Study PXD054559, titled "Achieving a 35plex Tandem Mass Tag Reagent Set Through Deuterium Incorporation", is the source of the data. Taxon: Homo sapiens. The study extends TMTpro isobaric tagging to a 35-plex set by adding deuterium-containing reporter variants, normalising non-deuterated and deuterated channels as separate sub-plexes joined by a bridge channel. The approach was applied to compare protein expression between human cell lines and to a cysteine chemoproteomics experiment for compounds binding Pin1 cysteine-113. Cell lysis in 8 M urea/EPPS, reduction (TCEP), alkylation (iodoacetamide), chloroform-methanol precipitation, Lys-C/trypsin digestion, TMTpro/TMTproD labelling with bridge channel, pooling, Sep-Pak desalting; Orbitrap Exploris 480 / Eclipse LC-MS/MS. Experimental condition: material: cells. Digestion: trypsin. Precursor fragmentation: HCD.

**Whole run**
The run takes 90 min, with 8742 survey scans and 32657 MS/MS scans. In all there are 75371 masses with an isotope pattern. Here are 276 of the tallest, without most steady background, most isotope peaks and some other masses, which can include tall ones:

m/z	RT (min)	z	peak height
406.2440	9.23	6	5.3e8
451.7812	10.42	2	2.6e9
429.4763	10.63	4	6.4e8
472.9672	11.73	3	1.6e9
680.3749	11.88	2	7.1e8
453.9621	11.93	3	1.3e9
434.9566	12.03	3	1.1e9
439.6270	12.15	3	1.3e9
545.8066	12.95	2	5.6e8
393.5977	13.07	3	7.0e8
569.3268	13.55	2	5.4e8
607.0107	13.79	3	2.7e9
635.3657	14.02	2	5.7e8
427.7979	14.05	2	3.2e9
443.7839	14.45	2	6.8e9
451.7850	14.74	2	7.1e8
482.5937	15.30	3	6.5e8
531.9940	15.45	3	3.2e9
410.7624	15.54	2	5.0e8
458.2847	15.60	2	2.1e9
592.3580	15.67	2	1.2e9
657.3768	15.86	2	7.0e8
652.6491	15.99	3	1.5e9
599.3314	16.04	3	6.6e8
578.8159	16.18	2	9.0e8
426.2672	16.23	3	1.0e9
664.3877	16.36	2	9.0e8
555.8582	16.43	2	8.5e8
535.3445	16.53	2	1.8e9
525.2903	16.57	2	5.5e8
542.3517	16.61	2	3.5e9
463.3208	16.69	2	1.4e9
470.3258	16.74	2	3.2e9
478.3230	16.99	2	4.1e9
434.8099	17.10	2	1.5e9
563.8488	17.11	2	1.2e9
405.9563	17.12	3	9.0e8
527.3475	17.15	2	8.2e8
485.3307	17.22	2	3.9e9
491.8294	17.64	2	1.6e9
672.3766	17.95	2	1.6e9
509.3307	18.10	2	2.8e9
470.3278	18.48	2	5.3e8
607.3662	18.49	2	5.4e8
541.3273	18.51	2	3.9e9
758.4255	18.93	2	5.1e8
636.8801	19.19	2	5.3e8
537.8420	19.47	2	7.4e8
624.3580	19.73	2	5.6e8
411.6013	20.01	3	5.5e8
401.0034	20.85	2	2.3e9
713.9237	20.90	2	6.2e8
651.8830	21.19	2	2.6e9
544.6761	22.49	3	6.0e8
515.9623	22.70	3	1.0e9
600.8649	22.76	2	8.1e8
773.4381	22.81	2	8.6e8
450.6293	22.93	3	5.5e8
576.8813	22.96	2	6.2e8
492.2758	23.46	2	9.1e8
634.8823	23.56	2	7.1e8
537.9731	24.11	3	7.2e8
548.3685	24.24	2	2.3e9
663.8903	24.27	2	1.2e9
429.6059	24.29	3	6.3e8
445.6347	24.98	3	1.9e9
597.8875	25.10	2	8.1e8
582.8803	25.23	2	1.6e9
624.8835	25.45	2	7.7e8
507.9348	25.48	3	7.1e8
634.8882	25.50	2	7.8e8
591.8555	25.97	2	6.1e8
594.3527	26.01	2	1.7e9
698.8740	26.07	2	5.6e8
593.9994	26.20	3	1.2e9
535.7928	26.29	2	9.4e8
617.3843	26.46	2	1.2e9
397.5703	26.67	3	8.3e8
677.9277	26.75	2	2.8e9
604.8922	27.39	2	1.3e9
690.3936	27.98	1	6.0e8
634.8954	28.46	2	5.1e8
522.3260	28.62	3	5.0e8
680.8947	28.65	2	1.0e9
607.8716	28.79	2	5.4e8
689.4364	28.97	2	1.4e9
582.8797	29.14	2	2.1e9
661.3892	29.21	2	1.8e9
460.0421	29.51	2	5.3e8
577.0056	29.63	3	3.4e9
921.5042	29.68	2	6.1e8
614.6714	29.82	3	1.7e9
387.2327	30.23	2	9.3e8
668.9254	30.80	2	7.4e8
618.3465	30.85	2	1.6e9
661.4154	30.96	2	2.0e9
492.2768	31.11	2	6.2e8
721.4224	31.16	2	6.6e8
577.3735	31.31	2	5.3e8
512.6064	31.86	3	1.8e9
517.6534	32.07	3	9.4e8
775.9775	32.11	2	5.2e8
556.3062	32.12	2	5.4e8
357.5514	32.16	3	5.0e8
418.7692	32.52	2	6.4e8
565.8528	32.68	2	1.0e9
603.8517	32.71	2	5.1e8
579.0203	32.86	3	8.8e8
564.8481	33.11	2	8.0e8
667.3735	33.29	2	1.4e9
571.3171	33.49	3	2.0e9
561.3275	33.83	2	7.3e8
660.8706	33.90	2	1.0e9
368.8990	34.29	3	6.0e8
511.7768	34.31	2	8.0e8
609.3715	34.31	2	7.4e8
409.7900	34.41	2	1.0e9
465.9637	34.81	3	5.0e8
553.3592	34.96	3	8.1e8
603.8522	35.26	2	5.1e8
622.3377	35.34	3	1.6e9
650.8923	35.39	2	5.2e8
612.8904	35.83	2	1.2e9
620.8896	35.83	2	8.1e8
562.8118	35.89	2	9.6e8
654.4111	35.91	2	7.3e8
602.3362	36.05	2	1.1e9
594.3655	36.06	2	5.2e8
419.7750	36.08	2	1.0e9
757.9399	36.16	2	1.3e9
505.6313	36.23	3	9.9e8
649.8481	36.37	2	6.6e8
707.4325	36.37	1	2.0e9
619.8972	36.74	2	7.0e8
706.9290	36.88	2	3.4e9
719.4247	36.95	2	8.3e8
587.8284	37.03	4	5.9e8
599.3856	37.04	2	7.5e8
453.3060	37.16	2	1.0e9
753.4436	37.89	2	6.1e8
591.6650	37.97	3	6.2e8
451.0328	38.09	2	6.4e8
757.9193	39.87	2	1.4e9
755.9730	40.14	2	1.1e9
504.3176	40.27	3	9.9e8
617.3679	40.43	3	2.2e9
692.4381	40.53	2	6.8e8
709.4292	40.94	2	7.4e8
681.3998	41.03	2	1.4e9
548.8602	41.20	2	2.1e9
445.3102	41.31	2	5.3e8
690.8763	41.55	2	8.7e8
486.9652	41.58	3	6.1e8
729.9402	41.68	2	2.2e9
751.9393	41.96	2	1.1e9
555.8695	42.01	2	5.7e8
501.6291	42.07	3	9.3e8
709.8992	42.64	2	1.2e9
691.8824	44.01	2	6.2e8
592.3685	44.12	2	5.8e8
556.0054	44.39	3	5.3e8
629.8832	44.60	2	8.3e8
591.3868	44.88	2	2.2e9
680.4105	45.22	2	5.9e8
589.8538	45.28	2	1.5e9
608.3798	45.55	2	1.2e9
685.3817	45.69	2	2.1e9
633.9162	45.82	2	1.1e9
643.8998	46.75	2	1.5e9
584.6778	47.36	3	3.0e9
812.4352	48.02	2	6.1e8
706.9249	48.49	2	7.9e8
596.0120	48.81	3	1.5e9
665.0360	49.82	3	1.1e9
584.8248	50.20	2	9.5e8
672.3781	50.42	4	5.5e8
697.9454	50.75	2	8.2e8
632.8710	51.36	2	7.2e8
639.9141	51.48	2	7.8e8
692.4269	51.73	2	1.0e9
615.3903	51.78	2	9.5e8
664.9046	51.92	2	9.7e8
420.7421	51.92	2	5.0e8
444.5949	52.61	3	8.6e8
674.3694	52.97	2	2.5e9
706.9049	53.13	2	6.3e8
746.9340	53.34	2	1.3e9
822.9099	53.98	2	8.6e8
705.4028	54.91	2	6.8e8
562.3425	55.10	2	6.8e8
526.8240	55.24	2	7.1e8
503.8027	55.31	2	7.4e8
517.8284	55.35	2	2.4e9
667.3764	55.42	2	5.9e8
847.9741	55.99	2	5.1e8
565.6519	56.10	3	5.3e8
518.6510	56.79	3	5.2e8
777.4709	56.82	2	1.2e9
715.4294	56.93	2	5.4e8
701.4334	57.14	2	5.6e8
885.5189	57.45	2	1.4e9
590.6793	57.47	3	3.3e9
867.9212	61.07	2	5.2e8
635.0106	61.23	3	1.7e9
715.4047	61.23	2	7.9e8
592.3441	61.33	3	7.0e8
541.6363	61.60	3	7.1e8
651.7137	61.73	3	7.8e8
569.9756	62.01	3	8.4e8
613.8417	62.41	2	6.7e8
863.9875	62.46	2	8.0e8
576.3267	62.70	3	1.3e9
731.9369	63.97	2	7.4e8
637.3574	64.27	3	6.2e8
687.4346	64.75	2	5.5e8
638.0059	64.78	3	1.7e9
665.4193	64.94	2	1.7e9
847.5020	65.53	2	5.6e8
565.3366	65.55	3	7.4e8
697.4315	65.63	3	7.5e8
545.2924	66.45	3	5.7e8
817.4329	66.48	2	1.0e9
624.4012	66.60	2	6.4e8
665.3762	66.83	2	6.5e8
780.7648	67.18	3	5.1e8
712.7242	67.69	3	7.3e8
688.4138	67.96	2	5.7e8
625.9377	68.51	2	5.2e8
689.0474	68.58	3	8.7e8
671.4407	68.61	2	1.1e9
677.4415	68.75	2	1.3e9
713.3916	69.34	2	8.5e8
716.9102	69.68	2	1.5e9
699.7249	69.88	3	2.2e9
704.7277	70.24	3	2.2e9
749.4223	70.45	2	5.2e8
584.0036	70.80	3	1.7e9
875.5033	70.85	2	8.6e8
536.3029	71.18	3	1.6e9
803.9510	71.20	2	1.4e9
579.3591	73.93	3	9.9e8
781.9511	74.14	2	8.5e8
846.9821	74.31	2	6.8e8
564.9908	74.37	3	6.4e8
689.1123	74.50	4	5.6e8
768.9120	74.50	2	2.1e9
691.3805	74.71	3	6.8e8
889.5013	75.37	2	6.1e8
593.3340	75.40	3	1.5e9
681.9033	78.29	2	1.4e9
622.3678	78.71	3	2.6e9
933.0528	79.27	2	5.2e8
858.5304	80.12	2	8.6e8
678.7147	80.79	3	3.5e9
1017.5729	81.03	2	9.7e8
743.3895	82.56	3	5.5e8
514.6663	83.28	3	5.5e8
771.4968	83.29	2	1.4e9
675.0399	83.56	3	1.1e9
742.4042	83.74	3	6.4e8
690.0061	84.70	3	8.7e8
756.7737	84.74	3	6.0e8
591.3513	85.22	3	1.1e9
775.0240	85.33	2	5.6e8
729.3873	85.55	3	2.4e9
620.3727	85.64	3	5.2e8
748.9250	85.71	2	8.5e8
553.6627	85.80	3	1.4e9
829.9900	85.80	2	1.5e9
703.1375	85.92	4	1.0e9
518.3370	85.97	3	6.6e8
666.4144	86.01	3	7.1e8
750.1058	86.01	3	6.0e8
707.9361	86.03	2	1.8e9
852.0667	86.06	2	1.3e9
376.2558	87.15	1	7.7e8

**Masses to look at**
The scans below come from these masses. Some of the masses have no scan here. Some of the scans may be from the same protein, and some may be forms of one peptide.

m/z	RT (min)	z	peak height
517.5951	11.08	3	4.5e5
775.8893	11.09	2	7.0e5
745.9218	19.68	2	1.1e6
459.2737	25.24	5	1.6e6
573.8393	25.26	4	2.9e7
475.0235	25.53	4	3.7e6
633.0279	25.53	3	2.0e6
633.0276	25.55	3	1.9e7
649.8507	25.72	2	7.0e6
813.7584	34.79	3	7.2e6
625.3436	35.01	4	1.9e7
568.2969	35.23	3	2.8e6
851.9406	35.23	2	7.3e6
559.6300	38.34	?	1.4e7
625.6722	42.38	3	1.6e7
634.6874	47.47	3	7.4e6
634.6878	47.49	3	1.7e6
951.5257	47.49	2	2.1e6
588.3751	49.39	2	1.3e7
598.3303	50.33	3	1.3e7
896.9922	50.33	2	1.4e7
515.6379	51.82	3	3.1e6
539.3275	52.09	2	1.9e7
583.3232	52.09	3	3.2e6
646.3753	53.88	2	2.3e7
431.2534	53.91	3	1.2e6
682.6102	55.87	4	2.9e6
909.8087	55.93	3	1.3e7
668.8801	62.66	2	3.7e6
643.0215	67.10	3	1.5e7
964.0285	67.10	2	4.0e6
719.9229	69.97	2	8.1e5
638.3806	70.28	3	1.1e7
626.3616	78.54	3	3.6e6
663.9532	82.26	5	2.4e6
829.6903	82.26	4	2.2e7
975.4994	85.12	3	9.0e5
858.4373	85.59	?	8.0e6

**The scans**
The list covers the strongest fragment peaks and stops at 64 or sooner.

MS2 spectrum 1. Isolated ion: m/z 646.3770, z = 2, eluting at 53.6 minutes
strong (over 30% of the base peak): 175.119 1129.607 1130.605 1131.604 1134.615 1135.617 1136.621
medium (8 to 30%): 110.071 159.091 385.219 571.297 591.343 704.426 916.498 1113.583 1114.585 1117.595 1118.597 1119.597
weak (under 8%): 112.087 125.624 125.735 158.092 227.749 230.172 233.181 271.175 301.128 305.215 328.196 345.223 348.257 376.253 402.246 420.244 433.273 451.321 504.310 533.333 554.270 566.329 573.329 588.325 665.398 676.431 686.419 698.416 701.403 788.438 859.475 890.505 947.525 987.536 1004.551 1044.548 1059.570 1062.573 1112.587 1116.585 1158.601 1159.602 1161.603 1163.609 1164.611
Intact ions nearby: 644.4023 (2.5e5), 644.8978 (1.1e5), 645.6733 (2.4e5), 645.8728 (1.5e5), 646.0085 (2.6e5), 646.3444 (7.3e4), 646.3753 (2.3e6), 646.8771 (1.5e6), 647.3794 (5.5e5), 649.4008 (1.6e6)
ID: [TMTpro]-AGASLWGGLR (99%)
Fragment ions:
ion	m/z
y1	175.119
y3	345.223
y4	402.246
y5	588.325
y6	701.403
y7	788.438
y8	859.475
y9	916.498
b1	376.253
b2	433.273
b3	504.310
b4	591.343
b5	704.426
b6	890.505
b7	947.525
b8	1004.551
y1-NH3	158.092
y2-NH3	271.175
y3-NH3	328.196
y4-NH3	385.219
y5-NH3	571.297
b4-H2O	573.329
b5-H2O	686.419
a1	348.257
a5	676.431
WGG internal	301.128
immonium R-NH3	112.087
immonium W	159.091
intact tag	305.215

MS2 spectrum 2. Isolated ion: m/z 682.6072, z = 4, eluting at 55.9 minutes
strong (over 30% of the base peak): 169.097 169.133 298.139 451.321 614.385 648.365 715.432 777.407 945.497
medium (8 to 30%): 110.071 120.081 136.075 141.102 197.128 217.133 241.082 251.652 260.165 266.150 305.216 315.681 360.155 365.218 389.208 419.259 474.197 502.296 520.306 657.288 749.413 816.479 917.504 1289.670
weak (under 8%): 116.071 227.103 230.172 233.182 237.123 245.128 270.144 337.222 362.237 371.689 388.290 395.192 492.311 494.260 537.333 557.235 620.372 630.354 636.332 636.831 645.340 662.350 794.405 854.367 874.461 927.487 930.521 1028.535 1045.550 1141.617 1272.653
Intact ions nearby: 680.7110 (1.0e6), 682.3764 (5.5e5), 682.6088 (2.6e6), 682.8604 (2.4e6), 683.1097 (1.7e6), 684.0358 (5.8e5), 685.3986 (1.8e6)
ID: [TMTpro]-GGTQEPAPVPAEPFDNTTYK[TMTpro] (99%)
Fragment ions:
ion	m/z
y1	451.321
y2	614.385
y3	715.432
y4	816.479
y5	930.521
y6	1045.550
y8	1289.670
y8^2	645.340
y14^2	927.487
b1	362.237
b2	419.259
b3	520.306
b4	648.365
b5	777.407
b6	874.461
b7	945.497
b9	1141.617
y8-NH3	1272.653
y8-H2O^2	636.332
y8-NH3^2	636.831
b3-H2O	502.296
b4-H2O	630.354
a3	492.311
a4	620.372
a5	749.413
a7	917.504
PA-CO internal	141.102
PA internal	169.097
PV-CO internal	169.133
PV internal	197.128
PF-CO internal	217.133
EP internal	227.103
PF internal	245.128
PAP internal	266.150
EPA internal	298.139
PFD internal	360.155
PAPV internal	365.218
EPAP internal	395.192
PFDN internal	474.197
PVPAE internal	494.260
PAEPFD internal	657.288
immonium F	120.081
immonium Y	136.075
intact tag	305.216

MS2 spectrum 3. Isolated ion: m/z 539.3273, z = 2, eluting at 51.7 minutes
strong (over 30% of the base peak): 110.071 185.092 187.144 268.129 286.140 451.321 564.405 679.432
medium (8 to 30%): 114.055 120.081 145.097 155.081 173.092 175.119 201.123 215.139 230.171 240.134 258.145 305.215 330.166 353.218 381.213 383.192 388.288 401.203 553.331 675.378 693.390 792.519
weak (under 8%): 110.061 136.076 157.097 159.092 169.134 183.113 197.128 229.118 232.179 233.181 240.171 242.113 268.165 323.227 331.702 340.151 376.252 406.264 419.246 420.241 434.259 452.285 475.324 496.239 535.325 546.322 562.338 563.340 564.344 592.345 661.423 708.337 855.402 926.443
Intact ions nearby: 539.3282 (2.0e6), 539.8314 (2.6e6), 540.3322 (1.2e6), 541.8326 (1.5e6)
ID: [Acetyl]-AATLDLK[TMTpro] (99%)
Fragment ions:
ion	m/z
y1	451.321
y2	564.405
y3	679.432
y4	792.519
b1	114.055
b2	185.092
b3	286.140
y3-H2O	661.423
b3-H2O	268.129
b4-H2O	381.213
b5-H2O	496.239
a2	157.097
a3	258.145
AT-CO internal	145.097
AT-H2O internal	155.081
AT internal	173.092
TL-CO internal	187.144
TL-H2O internal	197.128
LD-CO internal	201.123
TL internal	215.139
LD internal	229.118
TLD internal	330.166
ATLD internal	401.203
intact tag	305.215

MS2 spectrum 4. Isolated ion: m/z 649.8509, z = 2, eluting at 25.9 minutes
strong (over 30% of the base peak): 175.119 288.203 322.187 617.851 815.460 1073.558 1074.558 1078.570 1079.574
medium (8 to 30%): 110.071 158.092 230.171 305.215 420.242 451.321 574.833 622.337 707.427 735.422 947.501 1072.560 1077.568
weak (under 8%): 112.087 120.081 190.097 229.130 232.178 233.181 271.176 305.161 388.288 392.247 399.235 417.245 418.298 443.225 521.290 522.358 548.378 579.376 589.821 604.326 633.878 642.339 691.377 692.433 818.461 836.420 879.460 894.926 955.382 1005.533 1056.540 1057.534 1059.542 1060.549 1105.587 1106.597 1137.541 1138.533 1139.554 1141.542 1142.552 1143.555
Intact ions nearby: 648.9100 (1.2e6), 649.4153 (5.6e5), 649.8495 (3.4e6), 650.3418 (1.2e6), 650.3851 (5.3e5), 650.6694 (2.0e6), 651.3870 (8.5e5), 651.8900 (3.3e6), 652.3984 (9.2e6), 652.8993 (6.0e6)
ID: [TMTpro]-DTTIM[Oxidation]ELR (99%)
Fragment ions:
ion	m/z
y1	175.119
y2	288.203
y3	417.245
y7	879.460
b1	420.242
b2	521.290
b3	622.337
b4	735.422
y1-NH3	158.092
y2-NH3	271.176
y3-H2O	399.235
y7-CH4SO	815.460
b3-H2O	604.326
b5-CH4SO	818.461
b6-CH4SO	947.501
a1	392.247
a4	707.427
p-CH4SO^2	617.851
immonium R-NH3	112.087
intact tag	305.215

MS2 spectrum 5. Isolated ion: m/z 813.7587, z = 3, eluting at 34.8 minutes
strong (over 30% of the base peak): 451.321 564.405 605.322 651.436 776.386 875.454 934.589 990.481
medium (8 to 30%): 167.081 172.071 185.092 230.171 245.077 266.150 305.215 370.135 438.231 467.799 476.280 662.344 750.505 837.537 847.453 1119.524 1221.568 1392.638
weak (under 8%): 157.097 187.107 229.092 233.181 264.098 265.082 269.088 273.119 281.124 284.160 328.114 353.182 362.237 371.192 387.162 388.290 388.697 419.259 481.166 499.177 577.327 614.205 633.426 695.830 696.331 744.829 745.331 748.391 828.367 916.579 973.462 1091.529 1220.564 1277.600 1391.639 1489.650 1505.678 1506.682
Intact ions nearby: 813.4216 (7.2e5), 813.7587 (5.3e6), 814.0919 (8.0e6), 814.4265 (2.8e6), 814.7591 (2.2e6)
ID: [TMTpro]-GGGEGNVDETGNNPSVSLK[TMTpro] (99%)
Fragment ions:
ion	m/z
y1	451.321
y2	564.405
y3	651.436
y4	750.505
y5	837.537
y6	934.589
y6^2	467.799
b1	362.237
b2	419.259
b3	476.280
b4	605.322
b5	662.344
b6	776.386
b7	875.454
b8	990.481
b9	1119.524
b10	1220.564
b11	1277.600
b12	1391.639
b13	1505.678
y3-H2O	633.426
y6-H2O	916.579
b8-NH3	973.462
a4	577.327
a6	748.391
a9	1091.529
PS-CO internal	157.097
PS-H2O internal	167.081
GN internal	172.071
PS internal	185.092
SV internal	187.107
NN internal	229.092
DE internal	245.077
PSV-H2O internal	266.150
TGN internal	273.119
PSV internal	284.160
PSVS internal	371.192
TGNN internal	387.162
intact tag	305.215
b10 13C	1221.568
b12 13C	1392.638
b13 13C	1506.682

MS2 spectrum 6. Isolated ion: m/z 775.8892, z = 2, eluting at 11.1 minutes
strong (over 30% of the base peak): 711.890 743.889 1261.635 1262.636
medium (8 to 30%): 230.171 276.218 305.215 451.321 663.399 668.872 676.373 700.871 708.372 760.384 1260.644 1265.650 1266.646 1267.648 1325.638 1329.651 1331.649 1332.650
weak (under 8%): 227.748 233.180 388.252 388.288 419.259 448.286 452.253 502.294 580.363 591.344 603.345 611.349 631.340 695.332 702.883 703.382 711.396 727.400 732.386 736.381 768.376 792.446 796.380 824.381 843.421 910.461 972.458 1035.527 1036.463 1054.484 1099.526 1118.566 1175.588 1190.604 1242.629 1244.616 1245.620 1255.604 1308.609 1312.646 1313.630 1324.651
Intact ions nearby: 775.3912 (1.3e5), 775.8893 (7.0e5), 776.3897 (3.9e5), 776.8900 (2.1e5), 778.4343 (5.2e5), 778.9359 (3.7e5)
ID: [TMTpro]-M[Oxidation]NEEM[Oxidation]EK[TMTpro] (90%)
Fragment ions:
ion	m/z
y1	451.321
y2	580.363
y3	727.400
y6	1099.526
b1	452.253
b3	695.332
b4	824.381
y3-CH4SO	663.399
y4-CH4SO	792.446
y6-CH4SO	1035.527
b2-CH4SO	502.294
b3-CH4SO	631.340
b4-CH4SO	760.384
b6-CH4SO	1036.463
a4	796.380
p-CH4SO^2	743.889
intact tag	305.215

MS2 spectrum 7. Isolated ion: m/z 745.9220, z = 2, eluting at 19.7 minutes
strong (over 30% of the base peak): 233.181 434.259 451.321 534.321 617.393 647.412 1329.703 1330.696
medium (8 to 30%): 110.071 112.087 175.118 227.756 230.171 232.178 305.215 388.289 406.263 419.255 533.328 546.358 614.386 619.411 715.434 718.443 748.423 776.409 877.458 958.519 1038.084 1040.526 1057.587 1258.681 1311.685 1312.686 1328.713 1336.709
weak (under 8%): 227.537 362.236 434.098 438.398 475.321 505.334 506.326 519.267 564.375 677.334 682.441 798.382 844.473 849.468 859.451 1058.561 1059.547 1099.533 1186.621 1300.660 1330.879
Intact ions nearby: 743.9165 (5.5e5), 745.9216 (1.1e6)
ID: [TMTpro]-EVNETYK[TMTpro] (99%)
Fragment ions:
ion	m/z
y1	451.321
y2	614.386
y3	715.434
y4	844.473
y5	958.519
y6	1057.587
b1	434.259
b2	533.328
b4	776.409
b5	877.458
b6	1040.526
b5-H2O	859.451
a1	406.263
a2	505.334
a4	748.423
a5	849.468
intact tag	305.215

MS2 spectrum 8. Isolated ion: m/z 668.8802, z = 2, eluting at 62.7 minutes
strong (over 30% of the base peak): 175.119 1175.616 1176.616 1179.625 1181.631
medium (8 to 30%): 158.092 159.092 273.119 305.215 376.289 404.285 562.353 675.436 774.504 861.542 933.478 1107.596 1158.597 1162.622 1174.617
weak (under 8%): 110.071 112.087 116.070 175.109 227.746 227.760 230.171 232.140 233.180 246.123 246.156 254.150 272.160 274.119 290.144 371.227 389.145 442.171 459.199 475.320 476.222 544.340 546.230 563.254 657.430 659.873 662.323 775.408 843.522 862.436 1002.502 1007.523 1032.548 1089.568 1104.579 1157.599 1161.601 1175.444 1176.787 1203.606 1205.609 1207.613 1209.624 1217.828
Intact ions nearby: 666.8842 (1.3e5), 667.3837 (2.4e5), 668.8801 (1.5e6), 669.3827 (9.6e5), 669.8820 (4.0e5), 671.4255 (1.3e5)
ID: [TMTpro]-VASLVSWDR (99%)
Fragment ions:
ion	m/z
y1	175.119
y2	290.144
y3	476.222
y4	563.254
y5	662.323
y6	775.408
y7	862.436
y8	933.478
b1	404.285
b2	475.320
b3	562.353
b4	675.436
b5	774.504
b6	861.542
b8	1162.622
y1-NH3	158.092
y2-NH3	273.119
y3-NH3	459.199
y4-NH3	546.230
b3-H2O	544.340
b4-H2O	657.430
b6-H2O	843.522
a1	376.289
p-H2O^2	659.873
SW-CO internal	246.123
ASL-H2O internal	254.150
ASL internal	272.160
SW internal	274.119
ASLV internal	371.227
SWD internal	389.145
immonium R-NH3	112.087
immonium W	159.092
intact tag	305.215

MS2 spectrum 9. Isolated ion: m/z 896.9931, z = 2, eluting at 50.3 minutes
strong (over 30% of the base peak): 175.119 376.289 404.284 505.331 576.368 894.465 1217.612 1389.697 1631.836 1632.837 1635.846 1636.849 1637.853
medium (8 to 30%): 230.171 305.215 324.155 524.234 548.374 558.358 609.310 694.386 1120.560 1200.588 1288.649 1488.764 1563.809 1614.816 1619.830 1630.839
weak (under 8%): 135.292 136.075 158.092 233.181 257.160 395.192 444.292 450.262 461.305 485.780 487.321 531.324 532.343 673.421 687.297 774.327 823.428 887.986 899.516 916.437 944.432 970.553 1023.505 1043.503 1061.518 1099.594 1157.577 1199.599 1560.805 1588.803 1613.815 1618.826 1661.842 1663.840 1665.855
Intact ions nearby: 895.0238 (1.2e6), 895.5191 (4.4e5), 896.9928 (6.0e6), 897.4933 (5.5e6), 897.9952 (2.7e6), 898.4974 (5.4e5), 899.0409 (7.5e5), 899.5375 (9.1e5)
ID: [TMTpro]-VTAPPEAEYSGLVR (99%)
Fragment ions:
ion	m/z
y1	175.119
y4	444.292
y5	531.324
y6	694.386
y7	823.428
y8	894.465
y9	1023.505
y10	1120.560
y11	1217.612
y11^2	609.310
y12	1288.649
y13	1389.697
b1	404.284
b2	505.331
b3	576.368
b4	673.421
b6	899.516
b7	970.553
b8	1099.594
y1-NH3	158.092
y2-NH3	257.160
y11-H2O	1199.599
y11-NH3	1200.588
b2-H2O	487.321
b3-H2O	558.358
a1	376.289
a3	548.374
p-H2O^2	887.986
PPE internal	324.155
APPE internal	395.192
PPEAE internal	524.234
PPEAEY internal	687.297
immonium Y	136.075
intact tag	305.215

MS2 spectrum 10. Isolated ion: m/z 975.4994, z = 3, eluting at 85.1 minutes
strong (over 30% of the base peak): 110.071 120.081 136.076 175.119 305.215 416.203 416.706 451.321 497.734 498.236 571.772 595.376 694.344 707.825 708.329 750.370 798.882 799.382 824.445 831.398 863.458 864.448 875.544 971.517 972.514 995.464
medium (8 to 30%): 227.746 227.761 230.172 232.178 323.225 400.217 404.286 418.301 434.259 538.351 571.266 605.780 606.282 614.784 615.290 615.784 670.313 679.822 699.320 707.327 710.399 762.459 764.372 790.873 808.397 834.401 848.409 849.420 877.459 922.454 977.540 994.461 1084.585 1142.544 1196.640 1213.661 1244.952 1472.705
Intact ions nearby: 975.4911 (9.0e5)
ID: [TMTpro]-EMEHYFSQGLSVQLFNDGSK[TMTpro] (99%)
Fragment ions:
ion	m/z
y1	451.321
y2	538.351
y3	595.376
y4	710.399
y5	824.445
y6	971.517
y7	1084.585
b1	434.259
b3	694.344
b4	831.398
b4^2	416.203
b5	994.461
b5^2	497.734
b6^2	571.266
b7^2	614.784
b9^2	707.327
b7-H2O^2	605.780
b11-NH3^2	798.882
b12-NH3^2	848.409
immonium H	110.071
immonium F	120.081
immonium Y	136.076
intact tag	305.215
b4^2 13C	416.706
b7^2 13C	615.290
b11-NH3^2 13C	799.382
y6 13C	972.514

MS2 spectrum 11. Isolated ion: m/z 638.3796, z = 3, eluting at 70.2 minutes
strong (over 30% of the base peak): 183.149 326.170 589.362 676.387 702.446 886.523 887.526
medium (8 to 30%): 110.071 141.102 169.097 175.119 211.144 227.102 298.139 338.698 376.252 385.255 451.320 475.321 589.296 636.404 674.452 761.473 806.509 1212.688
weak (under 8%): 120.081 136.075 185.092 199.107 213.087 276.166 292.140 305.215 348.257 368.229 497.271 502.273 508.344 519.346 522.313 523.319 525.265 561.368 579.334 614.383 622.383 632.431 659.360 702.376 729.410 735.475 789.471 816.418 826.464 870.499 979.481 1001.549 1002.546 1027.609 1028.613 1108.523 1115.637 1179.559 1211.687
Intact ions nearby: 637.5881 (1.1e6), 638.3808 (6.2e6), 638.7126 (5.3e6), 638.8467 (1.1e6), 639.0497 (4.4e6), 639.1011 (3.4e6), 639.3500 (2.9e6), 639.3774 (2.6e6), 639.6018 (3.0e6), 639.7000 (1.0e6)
ID: [TMTpro]-AVNIPLDPLPGHPLR (99%)
Fragment ions:
ion	m/z
y1	175.119
y3	385.255
y4	522.313
y5	579.334
y6	676.387
y6^2	338.698
y7	789.471
y8	886.523
y9	1001.549
y11	1211.687
b1	376.252
b2	475.321
b3	589.362
b4	702.446
b7	1027.609
y3-NH3	368.229
y6-NH3	659.360
a1	348.257
a3	561.368
a4	674.452
IP-CO internal	183.149
DP-CO internal	185.092
IP internal	211.144
DP internal	213.087
PGH internal	292.140
PLD internal	326.170
PLPGH internal	502.273
immonium H	110.071
intact tag	305.215
y8 13C	887.526
y9 13C	1002.546
b7 13C	1028.613

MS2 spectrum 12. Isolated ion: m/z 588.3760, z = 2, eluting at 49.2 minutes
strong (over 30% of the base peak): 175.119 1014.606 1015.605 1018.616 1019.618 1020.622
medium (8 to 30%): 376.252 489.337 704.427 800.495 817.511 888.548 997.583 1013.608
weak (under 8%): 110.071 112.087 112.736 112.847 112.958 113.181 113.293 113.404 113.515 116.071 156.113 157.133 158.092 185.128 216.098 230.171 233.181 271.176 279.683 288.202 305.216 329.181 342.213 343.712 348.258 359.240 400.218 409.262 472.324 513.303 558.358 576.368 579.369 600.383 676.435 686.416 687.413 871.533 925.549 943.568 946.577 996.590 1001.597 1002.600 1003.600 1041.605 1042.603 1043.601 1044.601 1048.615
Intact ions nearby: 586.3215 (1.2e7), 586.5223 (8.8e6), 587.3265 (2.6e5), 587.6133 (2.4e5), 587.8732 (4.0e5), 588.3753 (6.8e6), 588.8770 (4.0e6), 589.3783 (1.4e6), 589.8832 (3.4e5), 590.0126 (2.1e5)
ID: [TMTpro]-ALSQLALR (99%)
Fragment ions:
ion	m/z
y1	175.119
y2	288.202
y3	359.240
y4	472.324
y5	600.383
y6	687.413
y7	800.495
b1	376.252
b2	489.337
b3	576.368
b4	704.427
b5	817.511
b6	888.548
y1-NH3	158.092
y2-NH3	271.176
y3-NH3	342.213
b3-H2O	558.358
b4-H2O	686.416
a1	348.258
a4	676.435
p-H2O^2	579.369
LSQ internal	329.181
SQLA internal	400.218
immonium R-NH3	112.087
intact tag	305.216

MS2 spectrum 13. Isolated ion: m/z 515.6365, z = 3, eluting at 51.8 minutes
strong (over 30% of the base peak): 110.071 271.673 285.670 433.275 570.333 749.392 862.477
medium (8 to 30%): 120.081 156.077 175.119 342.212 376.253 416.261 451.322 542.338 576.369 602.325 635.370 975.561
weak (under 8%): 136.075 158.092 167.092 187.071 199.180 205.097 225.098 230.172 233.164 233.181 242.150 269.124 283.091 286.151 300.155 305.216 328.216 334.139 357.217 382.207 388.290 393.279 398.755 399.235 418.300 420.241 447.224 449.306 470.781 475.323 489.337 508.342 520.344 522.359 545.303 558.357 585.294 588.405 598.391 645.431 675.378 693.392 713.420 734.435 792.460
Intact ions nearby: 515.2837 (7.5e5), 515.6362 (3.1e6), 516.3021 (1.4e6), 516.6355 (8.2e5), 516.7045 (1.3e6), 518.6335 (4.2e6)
ID: [TMTpro]-AGHLLFGELQR (99%)
Fragment ions:
ion	m/z
y1	175.119
y3	416.261
y4	545.303
y5	602.325
y6	749.392
y7	862.477
y8	975.561
b1	376.253
b2	433.275
b3	570.333
b3^2	285.670
b4^2	342.212
b5^2	398.755
y1-NH3	158.092
y2-NH3	286.151
y3-NH3	399.235
y5-NH3	585.294
a3	542.338
GE internal	187.071
FG internal	205.097
LQ internal	242.150
GEL internal	300.155
FGE internal	334.139
LFGE internal	447.224
immonium H	110.071
immonium F	120.081
intact tag	305.216

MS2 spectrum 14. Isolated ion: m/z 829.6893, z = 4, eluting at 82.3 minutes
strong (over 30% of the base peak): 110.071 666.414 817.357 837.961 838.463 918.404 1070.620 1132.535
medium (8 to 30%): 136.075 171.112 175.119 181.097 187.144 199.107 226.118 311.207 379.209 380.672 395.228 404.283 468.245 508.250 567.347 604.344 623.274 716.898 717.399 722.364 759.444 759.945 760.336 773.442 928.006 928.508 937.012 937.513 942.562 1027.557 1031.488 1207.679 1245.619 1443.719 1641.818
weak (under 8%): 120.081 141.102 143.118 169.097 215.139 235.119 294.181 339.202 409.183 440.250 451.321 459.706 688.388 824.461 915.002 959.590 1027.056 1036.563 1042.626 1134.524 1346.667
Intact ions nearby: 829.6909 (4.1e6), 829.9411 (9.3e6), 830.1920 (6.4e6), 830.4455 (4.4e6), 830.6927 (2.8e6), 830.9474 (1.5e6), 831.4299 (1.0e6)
ID: [TMTpro]-VYVYLQHPAGIEPTPTLTLTGHDEFGR (99%)
Fragment ions:
ion	m/z
y1	175.119
y3	379.209
y4	508.250
y5	623.274
y6	760.336
y6^2	380.672
y7	817.357
y7^2	409.183
y8	918.404
y8^2	459.706
y9	1031.488
y10	1132.535
y11	1245.619
y12	1346.667
y13	1443.719
y13^2	722.364
y15	1641.818
b1	404.283
b2	567.347
b3	666.414
b5	942.562
b6	1070.620
b7	1207.679
b7^2	604.344
b9^2	688.388
b10^2	716.898
b11^2	773.442
b12^2	837.961
b14^2	937.012
b14-H2O^2	928.006
b16-H2O^2	1027.056
b16-NH3^2	1027.557
a6	1042.626
PA-CO internal	141.102
GI-CO internal	143.118
PA internal	169.097
GI internal	171.112
PT-H2O internal	181.097
TL-CO internal	187.144
PT internal	199.107
TL internal	215.139
PAG internal	226.118
HP internal	235.119
PAGI internal	339.202
PAGIE internal	468.245
immonium H	110.071
immonium F	120.081
immonium Y	136.075
b10^2 13C	717.399
b12^2 13C	838.463
b14-H2O^2 13C	928.508
b14^2 13C	937.513

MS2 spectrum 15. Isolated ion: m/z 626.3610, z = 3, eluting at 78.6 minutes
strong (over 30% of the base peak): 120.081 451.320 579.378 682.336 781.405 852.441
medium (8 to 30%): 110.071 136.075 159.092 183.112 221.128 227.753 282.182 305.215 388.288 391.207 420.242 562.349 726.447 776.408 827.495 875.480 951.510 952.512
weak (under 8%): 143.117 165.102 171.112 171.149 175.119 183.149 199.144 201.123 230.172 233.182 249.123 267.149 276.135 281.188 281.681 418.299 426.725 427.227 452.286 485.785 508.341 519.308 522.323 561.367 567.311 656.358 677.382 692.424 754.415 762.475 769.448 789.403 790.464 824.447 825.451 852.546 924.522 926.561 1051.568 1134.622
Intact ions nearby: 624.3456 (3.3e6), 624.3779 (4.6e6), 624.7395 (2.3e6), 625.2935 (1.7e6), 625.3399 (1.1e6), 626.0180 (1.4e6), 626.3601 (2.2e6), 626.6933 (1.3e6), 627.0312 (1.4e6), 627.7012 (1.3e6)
ID: [TMTpro]-DFDVAVVTFQK[TMTpro] (99%)
Fragment ions:
ion	m/z
y1	451.320
y2	579.378
y3	726.447
y4	827.495
y5	926.561
b1	420.242
b2	567.311
b3	682.336
b4	781.405
b5	852.441
b6	951.510
y2-H2O	561.367
y2-NH3	562.349
y2-NH3^2	281.681
a5	824.447
VA-CO internal	143.117
VA internal	171.112
VV-CO internal	171.149
VT-H2O internal	183.112
VV internal	199.144
VT internal	201.123
TF-CO internal	221.128
TF internal	249.123
FQ internal	276.135
immonium F	120.081
intact tag	305.215
a5 13C	825.451

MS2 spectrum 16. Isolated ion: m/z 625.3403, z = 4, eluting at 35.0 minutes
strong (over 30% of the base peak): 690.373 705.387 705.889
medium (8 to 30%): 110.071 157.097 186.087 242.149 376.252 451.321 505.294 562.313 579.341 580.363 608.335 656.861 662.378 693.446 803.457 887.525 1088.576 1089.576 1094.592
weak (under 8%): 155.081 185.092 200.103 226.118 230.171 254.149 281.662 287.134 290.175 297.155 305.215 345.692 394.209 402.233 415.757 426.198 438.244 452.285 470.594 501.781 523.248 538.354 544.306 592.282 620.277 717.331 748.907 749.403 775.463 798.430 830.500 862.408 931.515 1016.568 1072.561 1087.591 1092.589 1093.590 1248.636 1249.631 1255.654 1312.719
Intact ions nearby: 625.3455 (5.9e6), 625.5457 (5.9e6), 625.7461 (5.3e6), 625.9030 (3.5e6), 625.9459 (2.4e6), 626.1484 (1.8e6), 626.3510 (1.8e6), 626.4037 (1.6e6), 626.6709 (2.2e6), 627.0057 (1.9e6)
ID: [TMTpro]-AEGQLQASPPGAAEGHLEK[TMTpro] (99%)
Fragment ions:
ion	m/z
y1	451.321
y2	580.363
y3	693.446
y4	830.500
y4^2	415.757
y5	887.525
y6	1016.568
y7^2	544.306
y9^2	608.335
y10	1312.719
y10^2	656.861
y10^3	438.244
y11^2	705.387
y11^3	470.594
y12^2	748.907
b1	376.252
b2	505.294
b3	562.313
b4	690.373
b5	803.457
b6	931.515
b8	1089.576
b8-NH3	1072.561
a4	662.378
a5	775.463
PG internal	155.081
SP-CO internal	157.097
SP internal	185.092
GQ internal	186.087
QA internal	200.103
PGA internal	226.118
QL internal	242.149
QAS internal	287.134
PGAA internal	297.155
PPGAA internal	394.209
PGAAE internal	426.198
PPGAAE internal	523.248
immonium H	110.071
intact tag	305.215
y11^2 13C	705.889
y12^2 13C	749.403

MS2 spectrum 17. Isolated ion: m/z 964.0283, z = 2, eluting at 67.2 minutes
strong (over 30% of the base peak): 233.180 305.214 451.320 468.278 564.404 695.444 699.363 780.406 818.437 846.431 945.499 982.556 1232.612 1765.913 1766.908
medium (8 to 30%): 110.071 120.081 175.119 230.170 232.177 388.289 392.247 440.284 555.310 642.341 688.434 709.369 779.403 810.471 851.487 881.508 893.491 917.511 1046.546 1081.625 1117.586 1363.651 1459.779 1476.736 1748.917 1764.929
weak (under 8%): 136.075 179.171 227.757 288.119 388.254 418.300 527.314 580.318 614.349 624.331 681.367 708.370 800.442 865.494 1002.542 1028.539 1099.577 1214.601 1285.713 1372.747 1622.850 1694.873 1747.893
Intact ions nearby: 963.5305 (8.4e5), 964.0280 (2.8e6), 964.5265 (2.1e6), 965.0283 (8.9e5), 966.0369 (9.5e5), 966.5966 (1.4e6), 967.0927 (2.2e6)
ID: [TMTpro]-YSSGFVTADMIK[TMTpro] (99%)
Fragment ions:
ion	m/z
y1	451.320
y2	564.404
y3	695.444
y4	810.471
y5	881.508
y6	982.556
y7	1081.625
y9	1285.713
y10	1372.747
y11	1459.779
b1	468.278
b2	555.310
b3	642.341
b4	699.363
b5	846.431
b6	945.499
b7	1046.546
b8	1117.586
b9	1232.612
b10	1363.651
b11	1476.736
b3-H2O	624.331
b7-H2O	1028.539
b8-H2O	1099.577
b9-H2O	1214.601
a1	440.284
a2	527.314
a3	614.349
a5	818.437
TAD internal	288.119
immonium F	120.081
immonium Y	136.075
intact tag	305.214

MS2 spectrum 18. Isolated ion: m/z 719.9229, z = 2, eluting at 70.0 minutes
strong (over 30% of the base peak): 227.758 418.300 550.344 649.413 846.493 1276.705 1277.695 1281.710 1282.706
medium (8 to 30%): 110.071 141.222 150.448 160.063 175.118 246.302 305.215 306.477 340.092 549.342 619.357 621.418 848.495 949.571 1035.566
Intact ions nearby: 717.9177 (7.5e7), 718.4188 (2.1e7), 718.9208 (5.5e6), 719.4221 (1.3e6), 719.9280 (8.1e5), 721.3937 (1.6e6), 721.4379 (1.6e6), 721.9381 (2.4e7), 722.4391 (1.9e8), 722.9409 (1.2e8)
ID: not identified

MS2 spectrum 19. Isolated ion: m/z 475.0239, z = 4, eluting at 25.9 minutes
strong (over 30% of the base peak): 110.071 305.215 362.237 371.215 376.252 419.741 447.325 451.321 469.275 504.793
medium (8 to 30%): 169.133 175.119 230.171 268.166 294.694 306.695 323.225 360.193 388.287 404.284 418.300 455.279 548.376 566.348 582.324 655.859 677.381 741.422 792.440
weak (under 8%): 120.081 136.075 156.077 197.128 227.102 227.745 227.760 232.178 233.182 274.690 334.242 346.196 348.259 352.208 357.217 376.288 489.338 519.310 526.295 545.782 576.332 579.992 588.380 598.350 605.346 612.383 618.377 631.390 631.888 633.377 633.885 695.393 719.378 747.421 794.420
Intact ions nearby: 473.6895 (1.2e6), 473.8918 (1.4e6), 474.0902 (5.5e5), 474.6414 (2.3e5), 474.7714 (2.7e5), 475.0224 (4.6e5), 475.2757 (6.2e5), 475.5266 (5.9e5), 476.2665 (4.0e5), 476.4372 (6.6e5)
ID: [TMTpro]-VAHEPVAPPEDK[TMTpro] (99%)
Fragment ions:
ion	m/z
y1	451.321
y2	566.348
y3	695.393
y4	792.440
b1	404.284
b3	612.383
b3^2	306.695
b4	741.422
b4^2	371.215
b5^2	419.741
b6^2	469.275
b7^2	504.793
y3-H2O	677.381
a1	376.288
a2	447.325
PV-CO internal	169.133
PV internal	197.128
EP internal	227.102
PVA internal	268.166
immonium H	110.071
intact tag	305.215

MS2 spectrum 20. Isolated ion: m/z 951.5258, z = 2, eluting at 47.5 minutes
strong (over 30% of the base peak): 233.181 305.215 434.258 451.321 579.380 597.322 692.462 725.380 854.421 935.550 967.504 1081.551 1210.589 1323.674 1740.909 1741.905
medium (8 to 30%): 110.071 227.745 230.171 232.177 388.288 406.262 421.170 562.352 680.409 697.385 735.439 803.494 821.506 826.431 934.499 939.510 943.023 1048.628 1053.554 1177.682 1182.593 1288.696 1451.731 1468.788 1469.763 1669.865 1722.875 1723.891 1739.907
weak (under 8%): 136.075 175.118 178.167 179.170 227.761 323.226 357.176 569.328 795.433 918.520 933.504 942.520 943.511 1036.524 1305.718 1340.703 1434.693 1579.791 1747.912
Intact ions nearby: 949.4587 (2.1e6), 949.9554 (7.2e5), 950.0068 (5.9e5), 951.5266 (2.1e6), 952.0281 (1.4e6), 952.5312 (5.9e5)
ID: [TMTpro]-EYQELNELQK[TMTpro] (99%)
Fragment ions:
ion	m/z
y1	451.321
y2	579.380
y3	692.462
y4	821.506
y5	935.550
y6	1048.628
y7	1177.682
y9	1468.788
b1	434.258
b2	597.322
b3	725.380
b4	854.421
b5	967.504
b6	1081.551
b7	1210.589
b8	1323.674
b9	1451.731
y2-NH3	562.352
y4-H2O	803.494
y5-NH3	918.520
y8-NH3	1288.696
b9-NH3	1434.693
a1	406.262
a2	569.328
a3	697.385
a4	826.431
a5	939.510
a6	1053.554
a7	1182.593
p-H2O^2	942.520
p-NH3^2	943.023
ELN internal	357.176
YQE internal	421.170
immonium Y	136.075
intact tag	305.215

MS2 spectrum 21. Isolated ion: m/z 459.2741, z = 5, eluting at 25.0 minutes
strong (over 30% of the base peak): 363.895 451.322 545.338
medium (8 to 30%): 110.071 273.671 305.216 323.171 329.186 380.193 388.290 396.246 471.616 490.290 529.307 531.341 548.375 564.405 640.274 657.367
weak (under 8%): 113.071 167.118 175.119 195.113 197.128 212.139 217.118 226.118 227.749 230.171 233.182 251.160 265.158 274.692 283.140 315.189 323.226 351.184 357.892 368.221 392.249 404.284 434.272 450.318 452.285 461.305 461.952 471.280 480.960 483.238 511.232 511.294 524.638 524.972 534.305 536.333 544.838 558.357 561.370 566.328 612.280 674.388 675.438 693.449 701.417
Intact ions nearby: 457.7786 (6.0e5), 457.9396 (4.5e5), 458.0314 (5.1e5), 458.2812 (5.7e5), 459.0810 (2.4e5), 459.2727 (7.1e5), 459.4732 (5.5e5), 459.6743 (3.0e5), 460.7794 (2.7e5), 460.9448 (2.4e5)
ID: [TMTpro]-SHQK[TMTpro]PPQGMEIK[TMTpro] (99%)
Fragment ions:
ion	m/z
y1	451.322
y2	564.405
y3	693.449
b1	392.249
b2	529.307
b2^2	265.158
b3	657.367
b3^2	329.186
b4^2	545.338
b4^3	363.895
b5^3	396.246
b7^3	471.280
b8^3	490.290
y3-H2O	675.438
b2-H2O	511.294
b4-H2O^2	536.333
PP-CO internal	167.118
PP internal	195.113
PQ internal	226.118
PQG internal	283.140
PPQ internal	323.171
PPQG internal	380.193
PPQGM internal	511.232
QK[TMTpro] internal	561.370
PPQGME internal	640.274
immonium H	110.071
intact tag	305.216
b7^3 13C	471.616

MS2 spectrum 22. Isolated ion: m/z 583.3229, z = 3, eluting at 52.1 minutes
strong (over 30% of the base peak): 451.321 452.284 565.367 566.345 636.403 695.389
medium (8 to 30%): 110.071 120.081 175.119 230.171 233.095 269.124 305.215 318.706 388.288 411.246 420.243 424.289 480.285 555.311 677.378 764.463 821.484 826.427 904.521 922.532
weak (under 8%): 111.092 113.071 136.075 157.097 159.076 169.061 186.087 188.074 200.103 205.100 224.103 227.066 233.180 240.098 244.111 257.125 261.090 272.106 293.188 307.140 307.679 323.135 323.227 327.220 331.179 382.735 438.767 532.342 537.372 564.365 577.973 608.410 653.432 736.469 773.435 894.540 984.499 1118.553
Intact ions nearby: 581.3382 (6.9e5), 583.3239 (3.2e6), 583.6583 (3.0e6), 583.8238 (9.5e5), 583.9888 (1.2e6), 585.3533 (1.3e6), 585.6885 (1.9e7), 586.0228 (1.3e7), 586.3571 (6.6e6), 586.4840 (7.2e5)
ID: [TMTpro]-FLAQGTMEDK[TMTpro] (99%)
Fragment ions:
ion	m/z
y1	451.321
y2	566.345
y3	695.389
y4	826.427
y6	984.499
b1	452.284
b2	565.367
b3	636.403
b4	764.463
b5	821.484
b6	922.532
y3-H2O	677.378
b6-H2O	904.521
a1	424.289
a2	537.372
a3	608.410
a4	736.469
a6	894.540
GT internal	159.076
QG internal	186.087
AQ internal	200.103
TM-CO internal	205.100
TM internal	233.095
AQG internal	257.125
ME internal	261.090
immonium F	120.081
intact tag	305.215

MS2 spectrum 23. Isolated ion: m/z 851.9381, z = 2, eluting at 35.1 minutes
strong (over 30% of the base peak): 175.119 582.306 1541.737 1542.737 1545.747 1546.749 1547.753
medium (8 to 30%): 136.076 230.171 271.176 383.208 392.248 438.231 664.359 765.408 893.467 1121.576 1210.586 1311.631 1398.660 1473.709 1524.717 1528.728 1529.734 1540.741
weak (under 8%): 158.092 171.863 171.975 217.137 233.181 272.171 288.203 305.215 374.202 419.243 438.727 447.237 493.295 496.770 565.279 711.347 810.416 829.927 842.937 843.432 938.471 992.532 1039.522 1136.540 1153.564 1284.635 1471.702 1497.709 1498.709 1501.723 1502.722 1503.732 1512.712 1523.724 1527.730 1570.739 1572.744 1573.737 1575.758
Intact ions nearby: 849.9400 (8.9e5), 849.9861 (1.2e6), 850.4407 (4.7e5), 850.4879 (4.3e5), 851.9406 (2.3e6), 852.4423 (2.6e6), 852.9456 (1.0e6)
ID: [TMTpro]-STGNTQVEYMIR (99%)
Fragment ions:
ion	m/z
y1	175.119
y2	288.203
y3	419.243
y4	582.306
y5	711.347
y6	810.416
y7	938.471
y8	1039.522
y9	1153.564
y10	1210.586
y11	1311.631
b1	392.248
b2	493.295
b4	664.359
b5	765.408
b6	893.467
b7	992.532
b8	1121.576
b9	1284.635
y1-NH3	158.092
y2-NH3	271.176
y4-NH3	565.279
y9-NH3	1136.540
b10-NH3	1398.660
p-H2O^2	842.937
p-NH3^2	843.432
immonium Y	136.076
intact tag	305.215

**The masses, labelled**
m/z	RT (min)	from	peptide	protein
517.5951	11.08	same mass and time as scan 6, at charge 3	[TMTpro]-M[Oxidation]NEEM[Oxidation]EK[TMTpro]	CCDC9
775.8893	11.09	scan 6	[TMTpro]-M[Oxidation]NEEM[Oxidation]EK[TMTpro]	CCDC9
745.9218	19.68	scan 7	[TMTpro]-EVNETYK[TMTpro]	PARP14
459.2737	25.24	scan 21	[TMTpro]-SHQK[TMTpro]PPQGMEIK[TMTpro]	PGM3
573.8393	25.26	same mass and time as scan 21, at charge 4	[TMTpro]-SHQK[TMTpro]PPQGMEIK[TMTpro]	PGM3
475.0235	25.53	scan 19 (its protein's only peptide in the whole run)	[TMTpro]-VAHEPVAPPEDK[TMTpro]	CDS2 (rests on one peptide)
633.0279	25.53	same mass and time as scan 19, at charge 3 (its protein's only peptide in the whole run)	[TMTpro]-VAHEPVAPPEDK[TMTpro]	CDS2 (rests on one peptide)
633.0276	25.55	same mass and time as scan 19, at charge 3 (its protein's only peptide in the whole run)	[TMTpro]-VAHEPVAPPEDK[TMTpro]	CDS2 (rests on one peptide)
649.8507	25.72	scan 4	[TMTpro]-DTTIM[Oxidation]ELR	ATRX
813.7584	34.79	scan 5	[TMTpro]-GGGEGNVDETGNNPSVSLK[TMTpro]	ATRX
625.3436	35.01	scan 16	[TMTpro]-AEGQLQASPPGAAEGHLEK[TMTpro]	NDUFV3
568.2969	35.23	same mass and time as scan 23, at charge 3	[TMTpro]-STGNTQVEYMIR	IFT56
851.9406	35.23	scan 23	[TMTpro]-STGNTQVEYMIR	IFT56
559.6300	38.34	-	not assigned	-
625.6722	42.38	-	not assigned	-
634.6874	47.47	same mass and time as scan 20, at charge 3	[TMTpro]-EYQELNELQK[TMTpro]	PARP14
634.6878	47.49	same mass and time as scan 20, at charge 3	[TMTpro]-EYQELNELQK[TMTpro]	PARP14
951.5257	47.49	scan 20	[TMTpro]-EYQELNELQK[TMTpro]	PARP14
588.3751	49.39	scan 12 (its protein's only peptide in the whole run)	[TMTpro]-ALSQLALR	CDT1 (rests on one peptide)
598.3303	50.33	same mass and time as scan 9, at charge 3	[TMTpro]-VTAPPEAEYSGLVR	ITGA5
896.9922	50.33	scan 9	[TMTpro]-VTAPPEAEYSGLVR	ITGA5
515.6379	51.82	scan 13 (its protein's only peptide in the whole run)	[TMTpro]-AGHLLFGELQR	CNTNAP3B (rests on one peptide)
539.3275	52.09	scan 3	[Acetyl]-AATLDLK[TMTpro]	CCDC9 (or a close relative)
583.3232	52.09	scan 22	[TMTpro]-FLAQGTMEDK[TMTpro]	ATRX
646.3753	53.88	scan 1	[TMTpro]-AGASLWGGLR	ITGA5
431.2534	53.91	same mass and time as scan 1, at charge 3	[TMTpro]-AGASLWGGLR	ITGA5
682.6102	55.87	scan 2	[TMTpro]-GGTQEPAPVPAEPFDNTTYK[TMTpro]	NDUFV3
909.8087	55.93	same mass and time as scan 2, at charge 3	[TMTpro]-GGTQEPAPVPAEPFDNTTYK[TMTpro]	NDUFV3
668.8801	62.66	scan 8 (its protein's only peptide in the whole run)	[TMTpro]-VASLVSWDR	FAN1 (rests on one peptide)
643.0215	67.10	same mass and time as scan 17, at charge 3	[TMTpro]-YSSGFVTADMIK[TMTpro]	CYB5R2
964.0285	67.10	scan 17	[TMTpro]-YSSGFVTADMIK[TMTpro]	CYB5R2
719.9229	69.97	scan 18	not assigned	-
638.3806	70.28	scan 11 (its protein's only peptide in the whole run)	[TMTpro]-AVNIPLDPLPGHPLR	ZC3H4 (rests on one peptide)
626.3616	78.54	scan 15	[TMTpro]-DFDVAVVTFQK[TMTpro]	PARP14
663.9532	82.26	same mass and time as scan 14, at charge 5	[TMTpro]-VYVYLQHPAGIEPTPTLTLTGHDEFGR	ITGA5
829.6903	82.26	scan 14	[TMTpro]-VYVYLQHPAGIEPTPTLTLTGHDEFGR	ITGA5
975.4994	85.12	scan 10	[TMTpro]-EMEHYFSQGLSVQLFNDGSK[TMTpro]	PGM3
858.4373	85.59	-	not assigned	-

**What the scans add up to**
- Scans 1, 9 and 14: 3 peptides of Integrin alpha-5 (ITGA5, P08648). These scans cover residues 365-391, 695-708 and 739-748 of its 1049 residues.
- Scans 2 and 16: 2 peptides of Isoform 2 of NADH dehydrogenase [ubiquinone] flavoprotein 3, mitochondrial (NDUFV3, P56181-2). These scans cover residues 318-336 and 418-437 of its 473 residues.
- Scans 3 and 6: 2 peptides of Coiled-coil domain-containing protein 9 (CCDC9, Q9Y3X0). These scans cover residues 2-8 and 167-173 of its 531 residues. 1 of the peptides could also come from a close relative.
- Scans 4, 5 and 22: 3 peptides of Transcriptional regulator ATRX (ATRX, P46100). These scans cover residues 898-905, 1964-1982 and 2165-2174 of its 2492 residues.
- Scans 7, 15 and 20: 3 peptides of Protein mono-ADP-ribosyltransferase PARP14 (PARP14, Q460N5). These scans cover residues 187-197, 653-659 and 1471-1480 of its 1801 residues.
- Scans 10 and 21: 2 peptides of Phosphoacetylglucosamine mutase (PGM3, O95394). These scans cover residues 223-242 and 256-267 of its 542 residues.